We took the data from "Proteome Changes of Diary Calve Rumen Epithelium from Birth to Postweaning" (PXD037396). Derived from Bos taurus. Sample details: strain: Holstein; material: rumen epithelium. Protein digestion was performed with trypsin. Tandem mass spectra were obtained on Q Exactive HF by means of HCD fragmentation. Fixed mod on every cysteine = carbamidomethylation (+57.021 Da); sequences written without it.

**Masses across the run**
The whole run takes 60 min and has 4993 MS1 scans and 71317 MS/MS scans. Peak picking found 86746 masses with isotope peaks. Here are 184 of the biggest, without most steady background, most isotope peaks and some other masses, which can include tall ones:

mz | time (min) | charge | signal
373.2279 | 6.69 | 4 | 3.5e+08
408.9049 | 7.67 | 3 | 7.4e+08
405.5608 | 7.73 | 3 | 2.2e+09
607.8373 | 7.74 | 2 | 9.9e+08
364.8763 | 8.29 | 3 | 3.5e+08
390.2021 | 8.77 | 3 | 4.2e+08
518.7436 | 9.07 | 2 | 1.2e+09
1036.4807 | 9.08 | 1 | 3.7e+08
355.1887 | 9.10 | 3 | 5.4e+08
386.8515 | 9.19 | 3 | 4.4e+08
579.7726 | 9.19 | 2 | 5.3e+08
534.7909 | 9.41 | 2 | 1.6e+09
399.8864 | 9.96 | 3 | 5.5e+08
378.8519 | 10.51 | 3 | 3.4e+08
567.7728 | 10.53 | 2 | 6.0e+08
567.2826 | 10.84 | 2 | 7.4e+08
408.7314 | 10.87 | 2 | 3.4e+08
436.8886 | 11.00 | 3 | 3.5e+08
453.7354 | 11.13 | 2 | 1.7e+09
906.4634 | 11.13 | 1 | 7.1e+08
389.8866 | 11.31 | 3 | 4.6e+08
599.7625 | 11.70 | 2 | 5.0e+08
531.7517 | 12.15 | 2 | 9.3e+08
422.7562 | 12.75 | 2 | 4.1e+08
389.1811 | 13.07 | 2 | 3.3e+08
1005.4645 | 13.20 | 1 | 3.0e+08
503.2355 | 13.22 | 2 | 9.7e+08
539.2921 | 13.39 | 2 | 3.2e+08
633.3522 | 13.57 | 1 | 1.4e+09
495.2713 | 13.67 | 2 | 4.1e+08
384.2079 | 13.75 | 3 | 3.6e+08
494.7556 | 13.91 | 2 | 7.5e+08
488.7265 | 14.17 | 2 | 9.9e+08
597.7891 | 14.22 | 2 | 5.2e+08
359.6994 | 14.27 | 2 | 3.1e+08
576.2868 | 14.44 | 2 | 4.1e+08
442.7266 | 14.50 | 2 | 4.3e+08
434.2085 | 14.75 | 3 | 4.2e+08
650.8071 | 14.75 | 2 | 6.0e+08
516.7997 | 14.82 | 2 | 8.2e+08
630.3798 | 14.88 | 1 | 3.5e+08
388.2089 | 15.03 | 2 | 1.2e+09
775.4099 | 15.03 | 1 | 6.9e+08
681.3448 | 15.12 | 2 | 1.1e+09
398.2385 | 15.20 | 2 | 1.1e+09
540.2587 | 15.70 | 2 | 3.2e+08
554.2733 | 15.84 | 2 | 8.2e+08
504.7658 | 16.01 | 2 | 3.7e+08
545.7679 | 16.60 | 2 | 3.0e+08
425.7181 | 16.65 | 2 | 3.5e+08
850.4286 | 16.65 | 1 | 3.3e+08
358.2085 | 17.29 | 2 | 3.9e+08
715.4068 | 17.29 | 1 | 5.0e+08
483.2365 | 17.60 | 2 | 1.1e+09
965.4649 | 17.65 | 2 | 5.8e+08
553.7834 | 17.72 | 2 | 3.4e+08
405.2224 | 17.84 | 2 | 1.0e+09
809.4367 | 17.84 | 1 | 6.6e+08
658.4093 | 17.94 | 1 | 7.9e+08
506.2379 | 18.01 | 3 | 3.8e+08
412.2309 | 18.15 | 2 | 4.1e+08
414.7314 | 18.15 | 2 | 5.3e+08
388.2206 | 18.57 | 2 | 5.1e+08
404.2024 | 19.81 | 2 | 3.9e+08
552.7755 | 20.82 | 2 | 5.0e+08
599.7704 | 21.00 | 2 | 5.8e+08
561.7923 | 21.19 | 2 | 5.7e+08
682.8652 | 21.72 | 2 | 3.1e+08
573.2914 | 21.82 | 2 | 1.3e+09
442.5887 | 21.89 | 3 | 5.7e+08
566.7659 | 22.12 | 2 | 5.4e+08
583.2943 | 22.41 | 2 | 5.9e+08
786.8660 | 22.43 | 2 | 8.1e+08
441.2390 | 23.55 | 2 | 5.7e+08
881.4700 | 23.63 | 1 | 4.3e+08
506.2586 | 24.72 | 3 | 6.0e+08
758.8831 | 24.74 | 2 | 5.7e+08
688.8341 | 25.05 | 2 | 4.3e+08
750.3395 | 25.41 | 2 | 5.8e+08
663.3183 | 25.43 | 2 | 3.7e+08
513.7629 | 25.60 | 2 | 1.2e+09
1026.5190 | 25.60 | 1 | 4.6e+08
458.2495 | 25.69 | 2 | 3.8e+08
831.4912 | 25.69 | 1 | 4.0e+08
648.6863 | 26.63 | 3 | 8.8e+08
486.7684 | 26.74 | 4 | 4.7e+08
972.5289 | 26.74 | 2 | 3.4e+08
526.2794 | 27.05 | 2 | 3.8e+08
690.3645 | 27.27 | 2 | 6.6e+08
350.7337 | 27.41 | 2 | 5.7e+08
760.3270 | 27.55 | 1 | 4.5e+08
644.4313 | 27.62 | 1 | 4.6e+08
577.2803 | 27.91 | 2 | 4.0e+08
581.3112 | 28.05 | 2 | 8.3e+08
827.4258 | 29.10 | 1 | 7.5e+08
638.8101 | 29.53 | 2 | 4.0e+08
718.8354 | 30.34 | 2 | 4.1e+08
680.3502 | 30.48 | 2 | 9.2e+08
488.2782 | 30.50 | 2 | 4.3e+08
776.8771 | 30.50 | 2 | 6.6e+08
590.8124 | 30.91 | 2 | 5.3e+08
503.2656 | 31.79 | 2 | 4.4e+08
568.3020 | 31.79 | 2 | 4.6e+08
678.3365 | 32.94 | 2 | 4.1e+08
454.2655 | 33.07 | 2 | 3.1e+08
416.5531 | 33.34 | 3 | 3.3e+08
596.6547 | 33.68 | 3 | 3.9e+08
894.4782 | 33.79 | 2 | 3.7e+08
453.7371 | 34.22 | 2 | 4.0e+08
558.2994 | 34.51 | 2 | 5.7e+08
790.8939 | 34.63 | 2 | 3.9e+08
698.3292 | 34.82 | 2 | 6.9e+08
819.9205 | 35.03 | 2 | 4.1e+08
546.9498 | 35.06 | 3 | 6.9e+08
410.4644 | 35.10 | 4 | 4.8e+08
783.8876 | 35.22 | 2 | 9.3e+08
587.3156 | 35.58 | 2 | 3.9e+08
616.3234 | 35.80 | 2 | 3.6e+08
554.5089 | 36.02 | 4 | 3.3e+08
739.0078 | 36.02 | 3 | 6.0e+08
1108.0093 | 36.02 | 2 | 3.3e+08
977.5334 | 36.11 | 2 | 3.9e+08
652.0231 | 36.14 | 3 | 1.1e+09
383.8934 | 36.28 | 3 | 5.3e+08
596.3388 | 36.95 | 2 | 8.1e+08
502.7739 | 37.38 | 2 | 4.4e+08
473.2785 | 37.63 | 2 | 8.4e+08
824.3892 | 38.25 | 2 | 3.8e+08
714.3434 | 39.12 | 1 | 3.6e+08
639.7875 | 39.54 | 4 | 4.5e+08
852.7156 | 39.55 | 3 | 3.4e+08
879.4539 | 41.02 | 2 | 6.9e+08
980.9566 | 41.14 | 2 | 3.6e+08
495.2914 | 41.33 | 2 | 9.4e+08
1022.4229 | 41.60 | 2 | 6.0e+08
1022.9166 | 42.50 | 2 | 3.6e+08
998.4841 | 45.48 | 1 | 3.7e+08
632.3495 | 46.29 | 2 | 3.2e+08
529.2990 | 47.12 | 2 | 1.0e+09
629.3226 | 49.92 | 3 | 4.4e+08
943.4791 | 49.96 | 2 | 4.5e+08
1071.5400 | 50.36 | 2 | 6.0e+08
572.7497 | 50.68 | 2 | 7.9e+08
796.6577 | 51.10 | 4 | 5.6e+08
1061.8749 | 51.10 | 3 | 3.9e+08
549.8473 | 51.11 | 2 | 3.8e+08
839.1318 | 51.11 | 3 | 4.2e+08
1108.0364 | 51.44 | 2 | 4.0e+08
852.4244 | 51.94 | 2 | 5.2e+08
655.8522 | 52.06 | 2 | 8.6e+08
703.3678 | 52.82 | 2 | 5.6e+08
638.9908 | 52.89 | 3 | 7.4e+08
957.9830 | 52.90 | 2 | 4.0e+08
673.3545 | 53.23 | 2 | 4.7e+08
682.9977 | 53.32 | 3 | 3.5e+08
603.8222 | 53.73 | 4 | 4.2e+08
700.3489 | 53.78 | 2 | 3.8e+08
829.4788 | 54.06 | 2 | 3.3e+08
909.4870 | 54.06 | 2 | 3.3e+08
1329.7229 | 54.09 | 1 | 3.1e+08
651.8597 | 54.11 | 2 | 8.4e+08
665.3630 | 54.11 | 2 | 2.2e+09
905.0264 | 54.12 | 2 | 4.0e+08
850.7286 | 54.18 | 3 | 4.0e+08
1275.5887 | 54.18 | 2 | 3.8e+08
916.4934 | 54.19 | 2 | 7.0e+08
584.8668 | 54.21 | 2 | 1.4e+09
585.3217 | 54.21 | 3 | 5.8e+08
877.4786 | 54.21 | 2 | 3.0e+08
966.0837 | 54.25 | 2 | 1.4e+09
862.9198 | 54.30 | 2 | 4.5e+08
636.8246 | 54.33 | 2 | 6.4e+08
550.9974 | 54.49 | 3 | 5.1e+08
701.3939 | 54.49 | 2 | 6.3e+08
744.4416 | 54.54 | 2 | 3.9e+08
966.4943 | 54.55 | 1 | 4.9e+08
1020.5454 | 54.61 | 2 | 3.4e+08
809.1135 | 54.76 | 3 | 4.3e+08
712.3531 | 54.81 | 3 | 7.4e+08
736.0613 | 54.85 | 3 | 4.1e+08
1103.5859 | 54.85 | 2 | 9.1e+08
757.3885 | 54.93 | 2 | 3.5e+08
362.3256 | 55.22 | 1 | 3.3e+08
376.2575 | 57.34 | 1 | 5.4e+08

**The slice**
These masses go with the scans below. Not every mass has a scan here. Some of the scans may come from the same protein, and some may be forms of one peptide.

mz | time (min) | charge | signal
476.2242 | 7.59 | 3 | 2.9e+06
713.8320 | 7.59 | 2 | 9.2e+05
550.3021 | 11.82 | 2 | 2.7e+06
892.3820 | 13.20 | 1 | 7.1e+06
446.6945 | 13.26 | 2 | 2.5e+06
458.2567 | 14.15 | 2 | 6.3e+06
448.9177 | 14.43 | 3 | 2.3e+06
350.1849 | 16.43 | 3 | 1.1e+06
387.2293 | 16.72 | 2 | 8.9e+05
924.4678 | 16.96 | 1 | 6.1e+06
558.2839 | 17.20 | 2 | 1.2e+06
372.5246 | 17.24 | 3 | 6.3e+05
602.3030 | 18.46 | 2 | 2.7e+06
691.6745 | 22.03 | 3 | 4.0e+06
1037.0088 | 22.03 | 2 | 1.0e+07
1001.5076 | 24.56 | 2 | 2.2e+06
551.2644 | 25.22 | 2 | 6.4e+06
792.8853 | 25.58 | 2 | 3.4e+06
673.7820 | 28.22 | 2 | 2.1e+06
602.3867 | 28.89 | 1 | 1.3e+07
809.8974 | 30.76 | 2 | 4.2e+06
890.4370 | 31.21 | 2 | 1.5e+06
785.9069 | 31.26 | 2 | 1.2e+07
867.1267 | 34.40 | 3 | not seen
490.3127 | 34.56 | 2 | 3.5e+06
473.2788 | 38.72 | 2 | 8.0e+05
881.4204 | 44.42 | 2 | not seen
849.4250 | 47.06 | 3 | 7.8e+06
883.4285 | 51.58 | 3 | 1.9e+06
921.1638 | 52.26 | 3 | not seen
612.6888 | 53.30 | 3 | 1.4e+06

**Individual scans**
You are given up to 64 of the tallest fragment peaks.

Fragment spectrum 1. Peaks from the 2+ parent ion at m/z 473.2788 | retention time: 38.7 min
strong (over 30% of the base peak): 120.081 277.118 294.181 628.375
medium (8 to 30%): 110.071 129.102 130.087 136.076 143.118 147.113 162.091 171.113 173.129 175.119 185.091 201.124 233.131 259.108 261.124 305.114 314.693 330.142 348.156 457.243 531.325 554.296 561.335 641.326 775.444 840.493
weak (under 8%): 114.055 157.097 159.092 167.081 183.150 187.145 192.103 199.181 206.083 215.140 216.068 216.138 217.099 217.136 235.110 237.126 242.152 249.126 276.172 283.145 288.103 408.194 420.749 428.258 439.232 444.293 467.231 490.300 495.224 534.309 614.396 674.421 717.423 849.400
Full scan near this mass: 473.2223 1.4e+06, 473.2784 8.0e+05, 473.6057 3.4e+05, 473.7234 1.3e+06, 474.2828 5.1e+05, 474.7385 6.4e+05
Fragment ions: no ion series assigned
Putative peptide: no confident match

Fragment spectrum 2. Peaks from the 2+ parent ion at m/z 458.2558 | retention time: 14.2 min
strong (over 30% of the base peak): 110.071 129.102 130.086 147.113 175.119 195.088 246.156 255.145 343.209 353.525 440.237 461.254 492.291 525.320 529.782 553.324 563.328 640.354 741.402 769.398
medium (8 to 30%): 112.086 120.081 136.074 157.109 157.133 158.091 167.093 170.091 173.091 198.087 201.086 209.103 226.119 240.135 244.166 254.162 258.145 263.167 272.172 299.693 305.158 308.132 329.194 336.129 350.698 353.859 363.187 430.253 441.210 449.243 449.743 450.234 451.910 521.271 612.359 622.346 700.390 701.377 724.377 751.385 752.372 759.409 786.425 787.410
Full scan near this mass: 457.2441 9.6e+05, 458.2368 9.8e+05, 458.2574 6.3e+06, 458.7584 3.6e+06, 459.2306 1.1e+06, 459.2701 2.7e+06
Fragment ions:
y(1) +K: 147.113
y(3) +SE: 363.187
y(6) +PWL: 759.409
b(2) +RP: 254.162
b(3) +W: 440.237
b(4) +L: 553.324
b(5) +S: 640.354
b(6) +E: 769.398
y(1)-H2O: 129.102
y(1)-NH3: 130.086
y(2)-H2O: 258.145
y(6)-H2O: 741.402
b(5)-H2O: 622.346
b(6)-H2O: 751.385
b(6)-NH3: 752.372
a(5): 612.359
precursor-H2O^2+: 449.243
precursor-NH3^2+: 449.743
immonium R-NH3: 112.086
Putative peptide: RPWLSEK - 0.40 or RPWSLEK - 0.35
Two adjacent residues could be the other way round.

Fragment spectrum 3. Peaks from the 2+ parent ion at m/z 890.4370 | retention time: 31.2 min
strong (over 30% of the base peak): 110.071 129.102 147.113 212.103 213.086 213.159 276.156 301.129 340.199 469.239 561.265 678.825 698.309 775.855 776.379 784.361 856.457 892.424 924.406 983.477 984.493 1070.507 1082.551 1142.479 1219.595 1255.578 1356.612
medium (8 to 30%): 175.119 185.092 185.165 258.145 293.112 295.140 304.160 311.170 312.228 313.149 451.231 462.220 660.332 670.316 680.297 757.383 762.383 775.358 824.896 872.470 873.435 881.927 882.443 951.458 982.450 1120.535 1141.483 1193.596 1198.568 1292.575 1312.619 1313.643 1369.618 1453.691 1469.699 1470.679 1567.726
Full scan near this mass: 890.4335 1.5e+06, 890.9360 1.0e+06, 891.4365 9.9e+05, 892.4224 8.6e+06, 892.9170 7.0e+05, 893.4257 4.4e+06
Fragment ions:
y(4): 561.265
y(5) +V: 660.332
y(7) +PV: 856.457
y(9) +PE: 1082.551
b(7): 698.309
b(9) +PE: 924.406
b(11) +PV: 1120.535
b(12) +V: 1219.595
b(13)^2+ +H: 678.825
y(10)-H2O: 1193.596
b(7)-H2O: 680.297
b(13)-NH3^2+: 670.316
precursor-NH3^2+: 881.927
internal PNK: 340.199
internal PNKE: 469.239
immonium H: 110.071
Putative peptide: GGDPNKEPEPVVHYEI - 0.90

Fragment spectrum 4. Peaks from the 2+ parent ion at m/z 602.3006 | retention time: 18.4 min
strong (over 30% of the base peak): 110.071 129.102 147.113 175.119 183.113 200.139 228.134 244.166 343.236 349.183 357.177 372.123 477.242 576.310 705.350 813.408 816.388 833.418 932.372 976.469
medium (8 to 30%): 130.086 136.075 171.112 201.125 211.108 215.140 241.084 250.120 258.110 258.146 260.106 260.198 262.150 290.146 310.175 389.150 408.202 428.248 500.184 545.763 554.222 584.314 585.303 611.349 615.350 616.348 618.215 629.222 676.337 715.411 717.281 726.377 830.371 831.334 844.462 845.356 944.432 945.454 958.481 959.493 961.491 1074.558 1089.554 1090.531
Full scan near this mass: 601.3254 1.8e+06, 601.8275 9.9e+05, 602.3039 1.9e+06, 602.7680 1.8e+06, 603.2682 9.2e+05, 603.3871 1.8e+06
Fragment ions:
y(1) +K: 147.113
y(2) +I: 260.198
y(5) +HDV: 611.349
y(6) +D: 726.377
y(7) +S: 813.408
y(8) +Y: 976.469
y(9) +N: 1090.531
y(9)^2+: 545.763
b(2) +LN: 228.134
b(7): 845.356
y(1)-H2O: 129.102
y(1)-NH3: 130.086
b(2)-NH3: 211.108
a(2): 200.139
immonium H: 110.071
immonium Y: 136.075
Putative peptide: LNYSDHDVIK - 0.99
Probable second peptide in the scan: LGSTEVASNVPK [z=2] - b(2) 171.112, y(2) 244.166, b(3) 258.146, y(3) 343.236, y(6) 615.350, b(10) 958.481

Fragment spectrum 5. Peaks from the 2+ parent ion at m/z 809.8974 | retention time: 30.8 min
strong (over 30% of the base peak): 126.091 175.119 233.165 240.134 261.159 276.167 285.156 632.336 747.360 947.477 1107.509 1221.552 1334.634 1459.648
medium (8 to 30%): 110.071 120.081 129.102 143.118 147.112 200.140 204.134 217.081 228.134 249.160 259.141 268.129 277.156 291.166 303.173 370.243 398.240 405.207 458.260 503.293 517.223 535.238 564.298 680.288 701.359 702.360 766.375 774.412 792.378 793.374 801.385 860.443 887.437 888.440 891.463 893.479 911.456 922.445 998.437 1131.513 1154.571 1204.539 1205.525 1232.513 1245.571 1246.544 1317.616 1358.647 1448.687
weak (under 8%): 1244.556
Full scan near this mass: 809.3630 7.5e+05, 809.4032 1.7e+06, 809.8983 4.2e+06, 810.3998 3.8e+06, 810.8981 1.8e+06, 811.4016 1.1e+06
Fragment ions:
y(1) +R: 175.119
y(2) +Q: 303.173
y(4) +SL: 503.293
y(5) +E: 632.336
y(6) +D: 747.360
y(7) +I: 860.443
y(8) +S: 947.477
y(9) +C: 1107.509
y(10) +N: 1221.552
y(11) +I: 1334.634
y(12) +N: 1448.687
b(2) +K[Acetyl]N: 285.156
b(3) +I: 398.240
y(11)-NH3: 1317.616
b(2)-NH3: 268.129
a(1): 143.118
a(3): 370.243
precursor-NH3^2+: 801.385
internal NI-CO: 200.140
internal ES: 217.081
internal NI: 228.134
immonium K(ac)-NH3: 126.091
Putative peptide: K[Acetyl]NINCSIDESLQR - 0.75 or [Acetyl]-KNINCSIDESLQR - 0.15
Same sequence; the site is what is uncertain.

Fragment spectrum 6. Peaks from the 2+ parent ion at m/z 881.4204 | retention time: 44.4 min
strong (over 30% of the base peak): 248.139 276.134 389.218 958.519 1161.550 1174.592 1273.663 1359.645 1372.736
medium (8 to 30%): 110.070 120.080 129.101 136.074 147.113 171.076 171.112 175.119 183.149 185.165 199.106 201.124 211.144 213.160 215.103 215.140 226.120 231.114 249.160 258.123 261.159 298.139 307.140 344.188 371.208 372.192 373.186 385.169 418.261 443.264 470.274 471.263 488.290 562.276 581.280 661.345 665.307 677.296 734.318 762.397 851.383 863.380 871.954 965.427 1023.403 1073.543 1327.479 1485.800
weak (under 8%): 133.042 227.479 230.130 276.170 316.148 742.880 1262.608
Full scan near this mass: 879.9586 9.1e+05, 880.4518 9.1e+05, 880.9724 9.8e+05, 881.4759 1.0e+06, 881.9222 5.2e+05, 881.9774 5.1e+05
Fragment ions:
y(1) +K: 147.113
y(2) +C: 307.140
y(5) +NLM: 665.307
y(6) +W: 851.383
y(7) +N: 965.427
y(9) +PV: 1161.550
y(9)^2+: 581.280
y(10) +T: 1262.608
y(11) +P: 1359.645
b(2) +VD: 215.103
b(3) +T: 316.148
y(1)-H2O: 129.101
b(3)-H2O: 298.139
b(4)-H2O: 385.169
immonium C(cam): 133.042
Putative peptide: VDTSPTPVNWNLMCK - 0.99
Probable second peptide in the scan: QFIVVTDPVTNEGTLK [z=2] - b(2) 276.134, b(3) 389.218, y(4) 418.261, y(6) 661.345, y(7) 762.397, y(9) 958.519, y(10) 1073.543, y(11) 1174.592, y(12) 1273.663, y(14) 1485.800

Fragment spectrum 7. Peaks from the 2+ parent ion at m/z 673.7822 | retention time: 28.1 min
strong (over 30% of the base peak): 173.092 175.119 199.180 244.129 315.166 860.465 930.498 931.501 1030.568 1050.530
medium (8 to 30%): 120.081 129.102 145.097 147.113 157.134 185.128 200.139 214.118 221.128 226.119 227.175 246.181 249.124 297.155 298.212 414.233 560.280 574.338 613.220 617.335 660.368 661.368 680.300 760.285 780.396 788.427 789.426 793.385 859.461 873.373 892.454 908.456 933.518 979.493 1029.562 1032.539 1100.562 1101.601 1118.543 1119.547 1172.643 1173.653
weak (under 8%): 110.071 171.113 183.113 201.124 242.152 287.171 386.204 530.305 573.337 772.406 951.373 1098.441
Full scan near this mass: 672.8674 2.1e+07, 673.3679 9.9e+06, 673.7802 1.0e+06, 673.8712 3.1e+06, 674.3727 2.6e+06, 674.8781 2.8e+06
Fragment ions:
y(1) +K: 147.113
y(8): 951.373
y(9) +F: 1098.441
b(2) +FT: 249.124
y(1)-H2O: 129.102
a(2): 221.128
immonium F: 120.081
Putative peptide: FTFEEAGEECK - 0.90
Probable second peptide in the scan: TAAAVAAQSGILDR [z=2] - b(2) 173.092, y(1) 175.119, b(3) 244.129, b(4) 315.166, b(5) 414.233, y(5) 573.337, y(6) 660.368, y(7) 788.427, y(8) 859.461, y(9) 930.498, y(10) 1029.562

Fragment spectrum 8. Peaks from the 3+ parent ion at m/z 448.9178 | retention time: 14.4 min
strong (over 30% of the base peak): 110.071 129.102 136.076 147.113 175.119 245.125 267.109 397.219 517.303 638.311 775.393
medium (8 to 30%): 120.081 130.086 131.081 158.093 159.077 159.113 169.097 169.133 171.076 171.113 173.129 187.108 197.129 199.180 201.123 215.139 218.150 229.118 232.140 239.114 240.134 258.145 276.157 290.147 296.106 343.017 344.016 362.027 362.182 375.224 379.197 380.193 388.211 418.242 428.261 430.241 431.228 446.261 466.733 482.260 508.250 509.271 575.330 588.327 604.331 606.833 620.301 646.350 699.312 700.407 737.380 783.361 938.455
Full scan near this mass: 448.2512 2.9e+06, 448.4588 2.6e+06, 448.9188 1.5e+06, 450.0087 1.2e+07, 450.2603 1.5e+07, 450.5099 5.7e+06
Fragment ions:
y(1) +K: 147.113
y(2) +E: 276.157
y(3) +V: 375.224
y(4) +A: 446.261
y(5) +A: 517.303
y(6) +S: 604.331
y(1)-H2O: 129.102
y(1)-NH3: 130.086
y(2)-H2O: 258.145
Putative peptide: LKELQESAAVEK - 0.90

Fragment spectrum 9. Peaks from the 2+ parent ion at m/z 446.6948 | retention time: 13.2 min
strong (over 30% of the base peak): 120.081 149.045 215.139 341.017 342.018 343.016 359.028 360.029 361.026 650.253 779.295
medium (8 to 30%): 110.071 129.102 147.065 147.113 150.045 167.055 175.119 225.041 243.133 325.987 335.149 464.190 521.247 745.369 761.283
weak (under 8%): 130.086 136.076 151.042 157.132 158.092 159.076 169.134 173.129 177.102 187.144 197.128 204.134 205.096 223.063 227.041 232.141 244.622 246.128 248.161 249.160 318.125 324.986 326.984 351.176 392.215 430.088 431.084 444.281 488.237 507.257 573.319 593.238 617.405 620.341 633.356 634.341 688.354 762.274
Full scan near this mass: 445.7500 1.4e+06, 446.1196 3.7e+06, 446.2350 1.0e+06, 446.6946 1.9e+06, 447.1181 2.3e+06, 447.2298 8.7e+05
Fragment ions:
y(1) +R: 175.119
y(2) +C: 335.149
y(5) +DEA: 650.253
y(6) +E: 779.295
b(2) +LE: 243.133
y(1)-NH3: 158.092
y(2)-NH3: 318.125
y(6)-H2O: 761.283
y(6)-NH3: 762.274
a(2): 215.139
Putative peptide: LEDEACR - 0.90

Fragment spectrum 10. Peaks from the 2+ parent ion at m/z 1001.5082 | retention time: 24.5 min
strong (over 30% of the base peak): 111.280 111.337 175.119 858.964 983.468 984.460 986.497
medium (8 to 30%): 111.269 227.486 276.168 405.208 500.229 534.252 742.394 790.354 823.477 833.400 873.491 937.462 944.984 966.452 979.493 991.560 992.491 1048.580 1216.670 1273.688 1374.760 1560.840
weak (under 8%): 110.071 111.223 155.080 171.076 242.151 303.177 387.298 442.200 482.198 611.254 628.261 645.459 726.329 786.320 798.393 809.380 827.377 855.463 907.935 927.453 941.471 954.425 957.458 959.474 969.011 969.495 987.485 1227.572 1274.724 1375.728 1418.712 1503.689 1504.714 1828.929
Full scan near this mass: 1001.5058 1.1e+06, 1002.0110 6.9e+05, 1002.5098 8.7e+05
Fragment ions:
y(1) +R: 175.119
y(3) +GA: 303.177
y(9): 823.477
y(11) +PA: 991.560
y(12) +G: 1048.580
y(14) +PA: 1216.670
y(15) +G: 1273.688
y(16) +T: 1374.760
y(18) +GE: 1560.840
y(19)^2+ +R: 858.964
y(21)^2+ +GD: 944.984
b(2) +[Delta:H(2)C(2)]-SG: 171.076
b(4) +DR: 442.200
b(6) +GE: 628.261
b(10): 954.425
b(17): 1503.689
b(5)-NH3: 482.198
precursor-H2O^2+: 992.491
Putative peptide: [Delta:H(2)C(2)]-SGDRGETGPAGPAGPIGPVGAR - 0.80

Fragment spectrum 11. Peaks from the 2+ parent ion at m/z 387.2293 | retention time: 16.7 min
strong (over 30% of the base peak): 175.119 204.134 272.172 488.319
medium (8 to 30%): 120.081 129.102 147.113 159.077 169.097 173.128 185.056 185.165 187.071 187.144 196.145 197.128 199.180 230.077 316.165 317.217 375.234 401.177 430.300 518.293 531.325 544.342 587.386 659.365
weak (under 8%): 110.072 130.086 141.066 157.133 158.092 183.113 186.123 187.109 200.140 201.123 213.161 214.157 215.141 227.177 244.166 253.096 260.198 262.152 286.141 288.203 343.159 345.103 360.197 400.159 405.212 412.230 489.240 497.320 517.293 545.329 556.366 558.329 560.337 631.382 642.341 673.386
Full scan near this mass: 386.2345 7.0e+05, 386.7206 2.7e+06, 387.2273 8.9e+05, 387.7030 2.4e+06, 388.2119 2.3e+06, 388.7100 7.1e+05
Fragment ions:
y(1) +R: 175.119
y(2) +S: 262.152
y(3) +I: 375.234
y(4) +L: 488.319
y(5) +V: 587.386
b(2) +GE: 187.071
b(3) +V: 286.141
y(1)-NH3: 158.092
a(2): 159.077
Putative peptide: GEVLISR - 0.70

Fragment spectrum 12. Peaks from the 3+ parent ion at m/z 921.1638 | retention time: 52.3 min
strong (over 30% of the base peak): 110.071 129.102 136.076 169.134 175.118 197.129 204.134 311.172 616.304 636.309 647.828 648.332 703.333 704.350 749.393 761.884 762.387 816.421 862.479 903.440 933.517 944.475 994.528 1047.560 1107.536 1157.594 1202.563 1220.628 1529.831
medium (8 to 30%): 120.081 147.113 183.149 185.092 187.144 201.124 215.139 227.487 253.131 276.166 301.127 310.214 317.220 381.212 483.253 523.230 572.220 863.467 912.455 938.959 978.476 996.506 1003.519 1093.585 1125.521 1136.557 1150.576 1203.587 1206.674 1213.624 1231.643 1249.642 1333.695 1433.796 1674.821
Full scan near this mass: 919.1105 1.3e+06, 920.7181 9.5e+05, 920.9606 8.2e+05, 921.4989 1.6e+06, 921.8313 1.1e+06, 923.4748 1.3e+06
Fragment ions:
y(1) +R: 175.118
y(2) +T: 276.166
y(5) +PNE: 616.304
y(6) +S: 703.333
y(7) +I: 816.421
y(8) +Q: 944.475
y(9) +Y: 1107.536
y(10) +I: 1220.628
y(13) +PVL: 1529.831
b(5): 523.230
b(6) +L: 636.309
b(7) +I: 749.393
b(8) +L: 862.479
b(9) +A: 933.517
b(10) +N: 1047.560
b(12) +PS: 1231.643
y(10)-NH3: 1203.587
b(12)-H2O: 1213.624
internal PV-CO: 169.134
internal PS: 185.092
internal PV: 197.129
internal IS: 201.124
internal PVL: 310.214
internal PSPV: 381.212
immonium H: 110.071
immonium Y: 136.076
Putative peptide: ANHAELILANPSPVLIYQISPNETR picked at isotope +1 - 0.99

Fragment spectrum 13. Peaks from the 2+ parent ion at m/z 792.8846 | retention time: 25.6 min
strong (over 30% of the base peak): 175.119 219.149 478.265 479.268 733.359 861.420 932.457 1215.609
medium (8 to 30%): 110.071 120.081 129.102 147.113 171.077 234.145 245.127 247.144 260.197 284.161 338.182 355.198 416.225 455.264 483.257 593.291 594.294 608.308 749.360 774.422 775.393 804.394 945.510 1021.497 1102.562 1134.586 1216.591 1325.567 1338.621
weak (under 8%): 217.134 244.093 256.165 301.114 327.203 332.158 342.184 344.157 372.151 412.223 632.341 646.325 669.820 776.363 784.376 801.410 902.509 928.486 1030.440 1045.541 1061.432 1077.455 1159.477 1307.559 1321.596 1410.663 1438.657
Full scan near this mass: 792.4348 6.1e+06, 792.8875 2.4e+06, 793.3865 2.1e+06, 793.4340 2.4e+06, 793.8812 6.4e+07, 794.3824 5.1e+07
Fragment ions:
y(1) +K: 147.113
y(2) +L: 260.197
y(11): 1338.621
y(11)^2+: 669.820
b(2) +FV: 247.144
b(9): 1077.455
b(11) +FT: 1325.567
b(12) +L: 1438.657
y(1)-H2O: 129.102
y(11)-NH3: 1321.596
b(11)-H2O: 1307.559
a(2): 219.149
a(12): 1410.663
precursor-NH3^2+: 784.376
immonium F: 120.081
Putative peptide: FVSEDDRNNFTLK - 0.90

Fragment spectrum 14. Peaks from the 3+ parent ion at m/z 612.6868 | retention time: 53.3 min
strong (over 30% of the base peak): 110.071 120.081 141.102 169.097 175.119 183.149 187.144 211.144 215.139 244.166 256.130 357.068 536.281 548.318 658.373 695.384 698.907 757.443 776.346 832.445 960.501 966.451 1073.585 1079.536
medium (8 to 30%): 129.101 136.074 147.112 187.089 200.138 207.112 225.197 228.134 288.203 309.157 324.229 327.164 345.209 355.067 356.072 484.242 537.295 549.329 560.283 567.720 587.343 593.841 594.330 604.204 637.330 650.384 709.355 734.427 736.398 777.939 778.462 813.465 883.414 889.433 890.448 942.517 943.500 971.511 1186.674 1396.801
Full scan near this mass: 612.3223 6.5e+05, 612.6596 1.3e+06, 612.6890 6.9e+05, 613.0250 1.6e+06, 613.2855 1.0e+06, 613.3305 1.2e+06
Fragment ions:
y(1) +R: 175.119
y(4) +PLY: 548.318
y(5) +F: 695.384
y(6) +H: 832.445
y(7) +Q: 960.501
y(8) +L: 1073.585
y(9) +L: 1186.674
y(9)^2+: 593.841
y(11) +PI: 1396.801
y(11)^2+: 698.907
y(12)^2+ +A: 734.427
y(13)^2+ +S: 777.939
y(14)^2+ +A: 813.465
b(2) +LP: 211.144
b(6): 537.295
b(7) +I: 650.384
a(2): 183.149
internal PAS: 256.130
internal PIL: 324.229
internal PASA: 327.164
immonium H: 110.071
immonium F: 120.081
immonium Y: 136.074
Putative peptide: LPASAPILLQHFPLYR - 0.99

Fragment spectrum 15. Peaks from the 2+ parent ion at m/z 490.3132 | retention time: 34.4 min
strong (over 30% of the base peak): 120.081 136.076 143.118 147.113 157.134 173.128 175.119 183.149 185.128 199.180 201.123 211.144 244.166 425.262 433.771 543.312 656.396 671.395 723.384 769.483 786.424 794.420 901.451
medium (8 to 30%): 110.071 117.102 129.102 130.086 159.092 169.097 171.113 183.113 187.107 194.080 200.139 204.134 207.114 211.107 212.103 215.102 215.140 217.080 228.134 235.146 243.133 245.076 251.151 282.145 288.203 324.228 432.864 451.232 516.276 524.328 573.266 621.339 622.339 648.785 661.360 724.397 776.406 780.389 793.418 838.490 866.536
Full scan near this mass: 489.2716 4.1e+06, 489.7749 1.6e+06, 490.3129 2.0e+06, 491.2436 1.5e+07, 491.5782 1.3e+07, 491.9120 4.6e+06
Fragment ions:
y(1) +K: 147.113
y(2) +P: 244.166
y(5) +PTT: 543.312
y(6) +I: 656.396
y(7) +L: 769.483
y(8) +P: 866.536
y(8)^2+: 433.771
b(2) +IP: 211.144
b(3) +L: 324.228
y(1)-H2O: 129.102
y(1)-NH3: 130.086
y(8)-NH3^2+: 425.262
a(2): 183.149
Putative peptide: IPLIPTTPK - 0.99
Probable second peptide in the scan: VQVDEDDFVHIR [z=3] - y(1) 175.119, b(2) 228.134, y(2) 288.203, y(4) 524.328, y(5) 671.395, y(6) 786.424, y(7) 901.451

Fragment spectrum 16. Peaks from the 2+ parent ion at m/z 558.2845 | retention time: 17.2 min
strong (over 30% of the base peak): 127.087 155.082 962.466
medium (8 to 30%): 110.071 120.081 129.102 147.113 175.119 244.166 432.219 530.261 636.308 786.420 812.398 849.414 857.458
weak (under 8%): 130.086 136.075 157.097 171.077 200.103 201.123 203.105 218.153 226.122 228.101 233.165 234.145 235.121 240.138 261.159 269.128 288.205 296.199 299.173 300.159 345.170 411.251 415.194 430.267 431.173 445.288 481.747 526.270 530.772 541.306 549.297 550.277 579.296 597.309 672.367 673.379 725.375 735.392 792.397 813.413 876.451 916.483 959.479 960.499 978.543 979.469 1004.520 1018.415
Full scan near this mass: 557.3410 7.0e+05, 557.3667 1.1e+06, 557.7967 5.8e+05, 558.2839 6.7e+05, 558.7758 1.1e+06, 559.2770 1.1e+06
Fragment ions:
y(1) +R: 175.119
y(3) +VH: 411.251
y(4) +D: 526.270
y(5) +A: 597.309
y(6) +Q: 725.375
y(7) +S: 812.398
y(8) +F: 959.479
b(2) +GV: 157.097
y(5)-H2O: 579.296
a(2): 129.102
immonium H: 110.071
immonium F: 120.081
Putative peptide: GVFSQADVHR - 0.95

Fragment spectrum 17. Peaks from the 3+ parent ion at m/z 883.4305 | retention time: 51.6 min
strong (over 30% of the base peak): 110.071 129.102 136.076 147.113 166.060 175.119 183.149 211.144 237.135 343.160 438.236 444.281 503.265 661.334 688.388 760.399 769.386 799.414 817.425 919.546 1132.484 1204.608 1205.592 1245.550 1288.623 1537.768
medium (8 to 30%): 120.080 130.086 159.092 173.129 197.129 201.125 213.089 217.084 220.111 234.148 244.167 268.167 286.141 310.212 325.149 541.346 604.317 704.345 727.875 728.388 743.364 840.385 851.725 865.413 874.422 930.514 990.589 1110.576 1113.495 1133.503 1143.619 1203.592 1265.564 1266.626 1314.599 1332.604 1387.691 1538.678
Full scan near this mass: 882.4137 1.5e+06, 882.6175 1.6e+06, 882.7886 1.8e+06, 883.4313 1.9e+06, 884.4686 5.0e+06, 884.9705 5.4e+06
Fragment ions:
y(1) +K: 147.113
y(5): 503.265
y(6) +T: 604.317
y(7) +G: 661.334
y(8) +V: 760.399
y(9) +G: 817.425
y(10) +I: 930.514
y(13) +GDT: 1203.592
b(7): 840.385
b(9) +YE: 1132.484
b(10) +I: 1245.550
b(11) +S: 1332.604
y(1)-H2O: 129.102
y(1)-NH3: 130.086
y(8)-NH3: 743.364
y(9)-H2O: 799.414
y(22)-H2O^2+: 1113.495
b(11)-H2O: 1314.599
internal LGD: 286.141
immonium Y: 136.076
Putative peptide: KLYSMGCYEISLGDTIGVGTPGAMK - 0.99

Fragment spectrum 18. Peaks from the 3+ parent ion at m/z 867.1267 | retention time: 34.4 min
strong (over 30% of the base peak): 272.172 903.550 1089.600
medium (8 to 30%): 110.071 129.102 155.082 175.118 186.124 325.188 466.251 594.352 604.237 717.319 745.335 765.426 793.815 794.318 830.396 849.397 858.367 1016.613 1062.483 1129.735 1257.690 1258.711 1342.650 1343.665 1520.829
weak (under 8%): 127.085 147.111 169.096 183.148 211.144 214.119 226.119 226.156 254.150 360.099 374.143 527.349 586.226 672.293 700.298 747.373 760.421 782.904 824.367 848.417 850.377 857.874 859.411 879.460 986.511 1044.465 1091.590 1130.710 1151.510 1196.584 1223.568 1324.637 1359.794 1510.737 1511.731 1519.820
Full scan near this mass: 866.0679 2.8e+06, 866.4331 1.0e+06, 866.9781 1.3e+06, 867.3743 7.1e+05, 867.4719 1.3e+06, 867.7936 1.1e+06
Fragment ions:
y(1) +R: 175.118
y(2) +P: 272.172
y(7): 765.426
y(8) +N: 879.460
y(10) +PL: 1089.600
y(12) +PA: 1257.690
b(2) +GP: 155.082
b(3) +V: 254.150
b(4) +A: 325.188
b(8): 747.373
b(9) +T: 848.417
b(14): 1342.650
b(16) +PA: 1510.737
y(19)-H2O^2+: 986.511
b(13)-H2O: 1196.584
a(2): 127.085
a(3): 226.156
immonium H: 110.071
b(14) isotope: 1343.665
b(16) isotope: 1511.731
Putative peptide: GPVATPSHTPAPTQPAPLNPLAPDPR - 0.90

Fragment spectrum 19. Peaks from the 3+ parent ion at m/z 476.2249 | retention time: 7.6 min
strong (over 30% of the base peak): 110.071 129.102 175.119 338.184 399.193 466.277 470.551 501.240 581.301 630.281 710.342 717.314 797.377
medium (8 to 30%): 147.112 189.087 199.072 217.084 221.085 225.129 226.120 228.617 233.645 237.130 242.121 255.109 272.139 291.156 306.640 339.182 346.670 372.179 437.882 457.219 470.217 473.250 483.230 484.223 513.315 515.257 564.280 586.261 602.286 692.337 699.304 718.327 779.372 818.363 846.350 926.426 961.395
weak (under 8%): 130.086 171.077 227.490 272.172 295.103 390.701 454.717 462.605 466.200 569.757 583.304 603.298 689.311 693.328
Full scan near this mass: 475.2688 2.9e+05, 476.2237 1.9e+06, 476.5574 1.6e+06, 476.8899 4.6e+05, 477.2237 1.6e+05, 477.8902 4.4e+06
Fragment ions:
y(1) +R: 175.119
y(2) +Y: 338.184
y(3) +K: 466.277
y(3)^2+: 233.645
y(4) +D: 581.301
y(4)^2+: 291.156
y(5) +E: 710.342
y(6) +S: 797.377
y(6)^2+: 399.193
y(7) +E: 926.426
y(10)^3+ +RQT: 437.882
b(2) +N[Deamidated]R: 272.139
b(4) +QT: 501.240
b(5) +E: 630.281
b(6) +S: 717.314
b(7) +E: 846.350
b(8) +D: 961.395
y(3)-NH3^2+: 225.129
y(4)-NH3: 564.280
y(5)-H2O: 692.337
y(5)-NH3: 693.328
y(5)-H2O^2+: 346.670
y(6)-H2O: 779.372
y(7)-H2O^2+: 454.717
y(9)-NH3^2+: 569.757
b(2)-NH3: 255.109
b(4)-H2O: 483.230
b(4)-NH3: 484.223
b(4)-H2O^2+: 242.121
b(5)-H2O^2+: 306.640
b(6)-H2O: 699.304
a(4): 473.250
a(5): 602.286
a(7): 818.363
precursor-H2O^3+: 470.217
precursor-NH3^3+: 470.551
internal RQTE: 515.257
Putative peptide: N[Deamidated]RQTESEDKYR - 0.99

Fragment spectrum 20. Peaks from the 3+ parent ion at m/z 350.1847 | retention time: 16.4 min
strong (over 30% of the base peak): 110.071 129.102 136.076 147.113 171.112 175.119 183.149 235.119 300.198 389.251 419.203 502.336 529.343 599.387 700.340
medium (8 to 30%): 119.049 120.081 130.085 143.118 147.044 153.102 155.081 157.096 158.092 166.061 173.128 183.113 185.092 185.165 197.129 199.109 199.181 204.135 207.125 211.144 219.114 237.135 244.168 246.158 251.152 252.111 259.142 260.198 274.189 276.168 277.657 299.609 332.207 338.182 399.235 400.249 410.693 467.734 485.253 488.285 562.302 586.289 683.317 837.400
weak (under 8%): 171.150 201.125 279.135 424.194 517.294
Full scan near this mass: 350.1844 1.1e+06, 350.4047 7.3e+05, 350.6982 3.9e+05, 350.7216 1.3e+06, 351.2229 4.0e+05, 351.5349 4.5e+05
Fragment ions:
y(1) +R: 175.119
y(2) +Y: 338.182
y(3) +F: 485.253
y(5) +NT: 700.340
y(6) +H: 837.400
y(6)^2+: 419.203
y(7)^2+ +P: 467.734
b(2) +IP: 211.144
y(1)-NH3: 158.092
y(5)-NH3: 683.317
y(6)-NH3^2+: 410.693
a(2): 183.149
immonium H: 110.071
immonium F: 120.081
immonium Y: 136.076
Putative peptide: IPHNTFYR picked at isotope +1 - 0.99

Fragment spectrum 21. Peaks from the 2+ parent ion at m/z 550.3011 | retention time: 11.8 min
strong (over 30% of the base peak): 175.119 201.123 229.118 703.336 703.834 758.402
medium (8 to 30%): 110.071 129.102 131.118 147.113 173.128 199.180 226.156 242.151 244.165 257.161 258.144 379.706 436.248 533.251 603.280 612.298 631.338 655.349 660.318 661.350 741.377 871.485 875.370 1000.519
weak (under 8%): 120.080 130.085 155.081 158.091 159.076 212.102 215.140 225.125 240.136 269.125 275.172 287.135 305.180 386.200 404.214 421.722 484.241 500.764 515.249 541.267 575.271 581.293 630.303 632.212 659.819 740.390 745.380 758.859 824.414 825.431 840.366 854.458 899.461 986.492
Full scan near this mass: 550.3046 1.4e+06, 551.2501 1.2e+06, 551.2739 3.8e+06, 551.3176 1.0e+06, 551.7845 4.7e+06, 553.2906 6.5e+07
Fragment ions:
y(1) +K: 147.113
y(2) +Q: 275.172
y(3) +E: 404.214
y(4) +E: 533.251
y(5) +K: 661.350
y(6) +P: 758.402
y(6)^2+: 379.706
y(7) +L: 871.485
y(7)^2+: 436.248
y(8) +E: 1000.519
y(8)^2+: 500.764
b(2) +VE: 229.118
b(7): 825.431
y(1)-H2O: 129.102
y(1)-NH3: 130.085
y(2)-H2O: 257.161
y(2)-NH3: 258.144
y(3)-H2O: 386.200
y(4)-H2O: 515.249
y(6)-H2O: 740.390
y(6)-NH3: 741.377
y(7)-NH3: 854.458
a(2): 201.123
internal PK: 226.156
internal PKEE: 484.241
internal PKEEQ: 612.298
Putative peptide: VELPKEEQK - 0.99

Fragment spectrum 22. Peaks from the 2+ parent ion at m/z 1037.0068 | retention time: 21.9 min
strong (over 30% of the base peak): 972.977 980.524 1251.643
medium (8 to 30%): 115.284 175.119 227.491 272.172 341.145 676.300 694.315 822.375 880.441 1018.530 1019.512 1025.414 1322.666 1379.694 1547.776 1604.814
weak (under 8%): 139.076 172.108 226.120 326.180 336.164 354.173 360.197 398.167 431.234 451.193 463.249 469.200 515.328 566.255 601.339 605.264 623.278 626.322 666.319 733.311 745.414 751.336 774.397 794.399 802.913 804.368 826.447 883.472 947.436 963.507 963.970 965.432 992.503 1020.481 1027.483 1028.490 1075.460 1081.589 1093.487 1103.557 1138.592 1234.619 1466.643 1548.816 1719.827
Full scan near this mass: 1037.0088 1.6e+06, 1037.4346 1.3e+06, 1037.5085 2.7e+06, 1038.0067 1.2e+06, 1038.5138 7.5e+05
Fragment ions:
y(1) +R: 175.119
y(3) +GQ: 360.197
y(4) +A: 431.234
y(6) +GI: 601.339
y(8) +PQ: 826.447
y(9) +G: 883.472
y(10) +P: 980.524
y(11) +T: 1081.589
y(12) +G: 1138.592
y(13) +P[Oxidation]: 1251.643
y(13)^2+: 626.322
y(14) +A: 1322.666
y(15) +G: 1379.694
y(17) +PA: 1547.776
y(17)^2+: 774.397
y(18) +G: 1604.814
y(18)^2+: 802.913
y(19) +D: 1719.827
y(22)^2+ +PGA: 972.977
b(3) +GAP: 226.120
b(5) +GA: 354.173
b(6) +D: 469.200
b(8) +GP: 623.278
b(9) +A: 694.315
b(10) +G: 751.336
b(11) +A: 822.375
b(14) +P[Oxidation]GT: 1093.487
y(10)-NH3: 963.507
y(13)-NH3: 1234.619
y(18)-NH3^2+: 794.399
y(22)-H2O^2+: 963.970
b(5)-H2O: 336.164
b(6)-H2O: 451.193
b(8)-H2O: 605.264
b(9)-H2O: 676.300
b(11)-H2O: 804.368
b(14)-H2O: 1075.460
a(5): 326.180
a(9): 666.319
precursor-NH3^2+: 1028.490
internal PGAD: 341.145
internal PGADG: 398.167
Putative peptide: GAPGADGPAGAP[Oxidation]GTPGPQGIAGQR - 0.90

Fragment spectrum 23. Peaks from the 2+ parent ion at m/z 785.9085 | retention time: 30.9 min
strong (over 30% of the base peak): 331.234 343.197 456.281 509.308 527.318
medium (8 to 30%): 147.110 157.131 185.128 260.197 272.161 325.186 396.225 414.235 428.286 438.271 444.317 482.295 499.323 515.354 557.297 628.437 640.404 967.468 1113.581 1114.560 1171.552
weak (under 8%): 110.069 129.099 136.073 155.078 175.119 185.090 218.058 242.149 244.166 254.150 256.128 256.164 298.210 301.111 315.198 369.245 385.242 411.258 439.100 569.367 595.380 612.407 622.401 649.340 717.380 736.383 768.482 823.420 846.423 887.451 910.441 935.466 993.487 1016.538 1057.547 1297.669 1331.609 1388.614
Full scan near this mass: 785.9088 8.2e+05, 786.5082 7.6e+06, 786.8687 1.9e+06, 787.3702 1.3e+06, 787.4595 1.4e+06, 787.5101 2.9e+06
Fragment ions:
y(1) +R: 175.119
y(6): 717.380
y(7) +E: 846.423
y(9) +GL: 1016.538
y(10) +P: 1113.581
y(10)^2+: 557.297
y(12) +PS: 1297.669
y(12)^2+: 649.340
b(2)-H2O: 155.078
b(3)-H2O: 256.128
Putative peptide: ATTPSPGLEATLQER - 0.90
Probable second peptide in the scan: AIGCGFGSSGGSSSTIK [z=2] - b(2) 185.128, b(3) 242.149, y(2) 260.197, y(8) 736.383, y(10) 910.441, y(11) 967.468, y(13) 1171.552, y(15) 1388.614

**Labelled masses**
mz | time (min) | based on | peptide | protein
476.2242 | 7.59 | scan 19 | N[Deamidated]RQTESEDKYR | Ig-like domain-containing protein (A0AAA9T0J6)
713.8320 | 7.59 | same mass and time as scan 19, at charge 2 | N[Deamidated]RQTESEDKYR | Ig-like domain-containing protein (A0AAA9T0J6)
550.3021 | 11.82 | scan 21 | VELPKEEQK | HSPA4
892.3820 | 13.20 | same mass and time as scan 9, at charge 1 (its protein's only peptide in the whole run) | LEDEACR | MYO10 (rests on one peptide)
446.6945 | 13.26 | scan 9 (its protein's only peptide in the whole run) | LEDEACR | MYO10 (rests on one peptide)
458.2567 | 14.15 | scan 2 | RPWLSEK (only a guess) | -
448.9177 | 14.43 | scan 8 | LKELQESAAVEK | ABHD6
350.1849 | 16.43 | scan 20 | IPHNTFYR picked at isotope +1 | ABHD6
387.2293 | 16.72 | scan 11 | GEVLISR (uncertain) | AP2M1, if the peptide is right
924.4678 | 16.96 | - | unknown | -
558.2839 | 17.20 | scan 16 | GVFSQADVHR | REL
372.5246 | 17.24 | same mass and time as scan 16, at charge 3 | GVFSQADVHR | REL
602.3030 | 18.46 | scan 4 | LNYSDHDVIK | AP2M1
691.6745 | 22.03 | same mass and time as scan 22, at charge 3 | GAPGADGPAGAP[Oxidation]GTPGPQGIAGQR | COL1A1
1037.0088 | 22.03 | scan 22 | GAPGADGPAGAP[Oxidation]GTPGPQGIAGQR | COL1A1
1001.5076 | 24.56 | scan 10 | [Delta:H(2)C(2)]-SGDRGETGPAGPAGPIGPVGAR (uncertain) | COL1A1, if the peptide is right
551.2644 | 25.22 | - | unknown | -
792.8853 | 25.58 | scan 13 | FVSEDDRNNFTLK | HSPA4
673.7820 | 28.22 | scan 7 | FTFEEAGEECK | VCAN
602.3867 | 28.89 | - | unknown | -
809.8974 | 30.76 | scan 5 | K[Acetyl]NINCSIDESLQR (site uncertain) | HMGCL
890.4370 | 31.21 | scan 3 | GGDPNKEPEPVVHYEI | NDUFB8
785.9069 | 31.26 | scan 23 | ATTPSPGLEATLQER | CC2D1A
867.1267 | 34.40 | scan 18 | GPVATPSHTPAPTQPAPLNPLAPDPR | CC2D1A
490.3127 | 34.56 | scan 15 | IPLIPTTPK | ABHD6
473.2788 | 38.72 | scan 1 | unknown | -
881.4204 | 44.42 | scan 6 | VDTSPTPVNWNLMCK | NDUFB8
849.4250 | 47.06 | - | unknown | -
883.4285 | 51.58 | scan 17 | KLYSMGCYEISLGDTIGVGTPGAMK | HMGCL
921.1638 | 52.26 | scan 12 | ANHAELILANPSPVLIYQISPNETR picked at isotope +1 | SQLE
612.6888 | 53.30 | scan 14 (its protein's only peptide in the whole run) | LPASAPILLQHFPLYR | MPPE1 (rests on one peptide)

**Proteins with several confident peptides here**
- Scans 3 and 6: 2 peptides of NADH dehydrogenase [ubiquinone] 1 beta subcomplex subunit 8, mitochondrial (NDUFB8, Q02372). These scans cover residues 117-131 and 171-186 of its 186 residues.
- Scans 5 and 17: 2 peptides of Hydroxymethylglutaryl-CoA lyase, mitochondrial (HMGCL, Q29448). These scans cover residues 137-149 and 191-215 of its 325 residues.
- Scans 8, 15 and 20: 3 peptides of Monoacylglycerol lipase ABHD6 (ABHD6, Q1LZ86). These scans cover residues 188-208 and 237-244 of its 337 residues.
- Scans 13 and 21: 2 peptides of Heat shock 70 kDa protein 4 (HSPA4, E1BBY7). These scans cover residues 639-651 and 790-798 of its 840 residues.
- Scans 18 and 23: 2 peptides of Coiled-coil and C2 domain-containing protein 1A (CC2D1A, A0AAA9S628). These scans cover residues 129-143 and 200-225 of its 981 residues.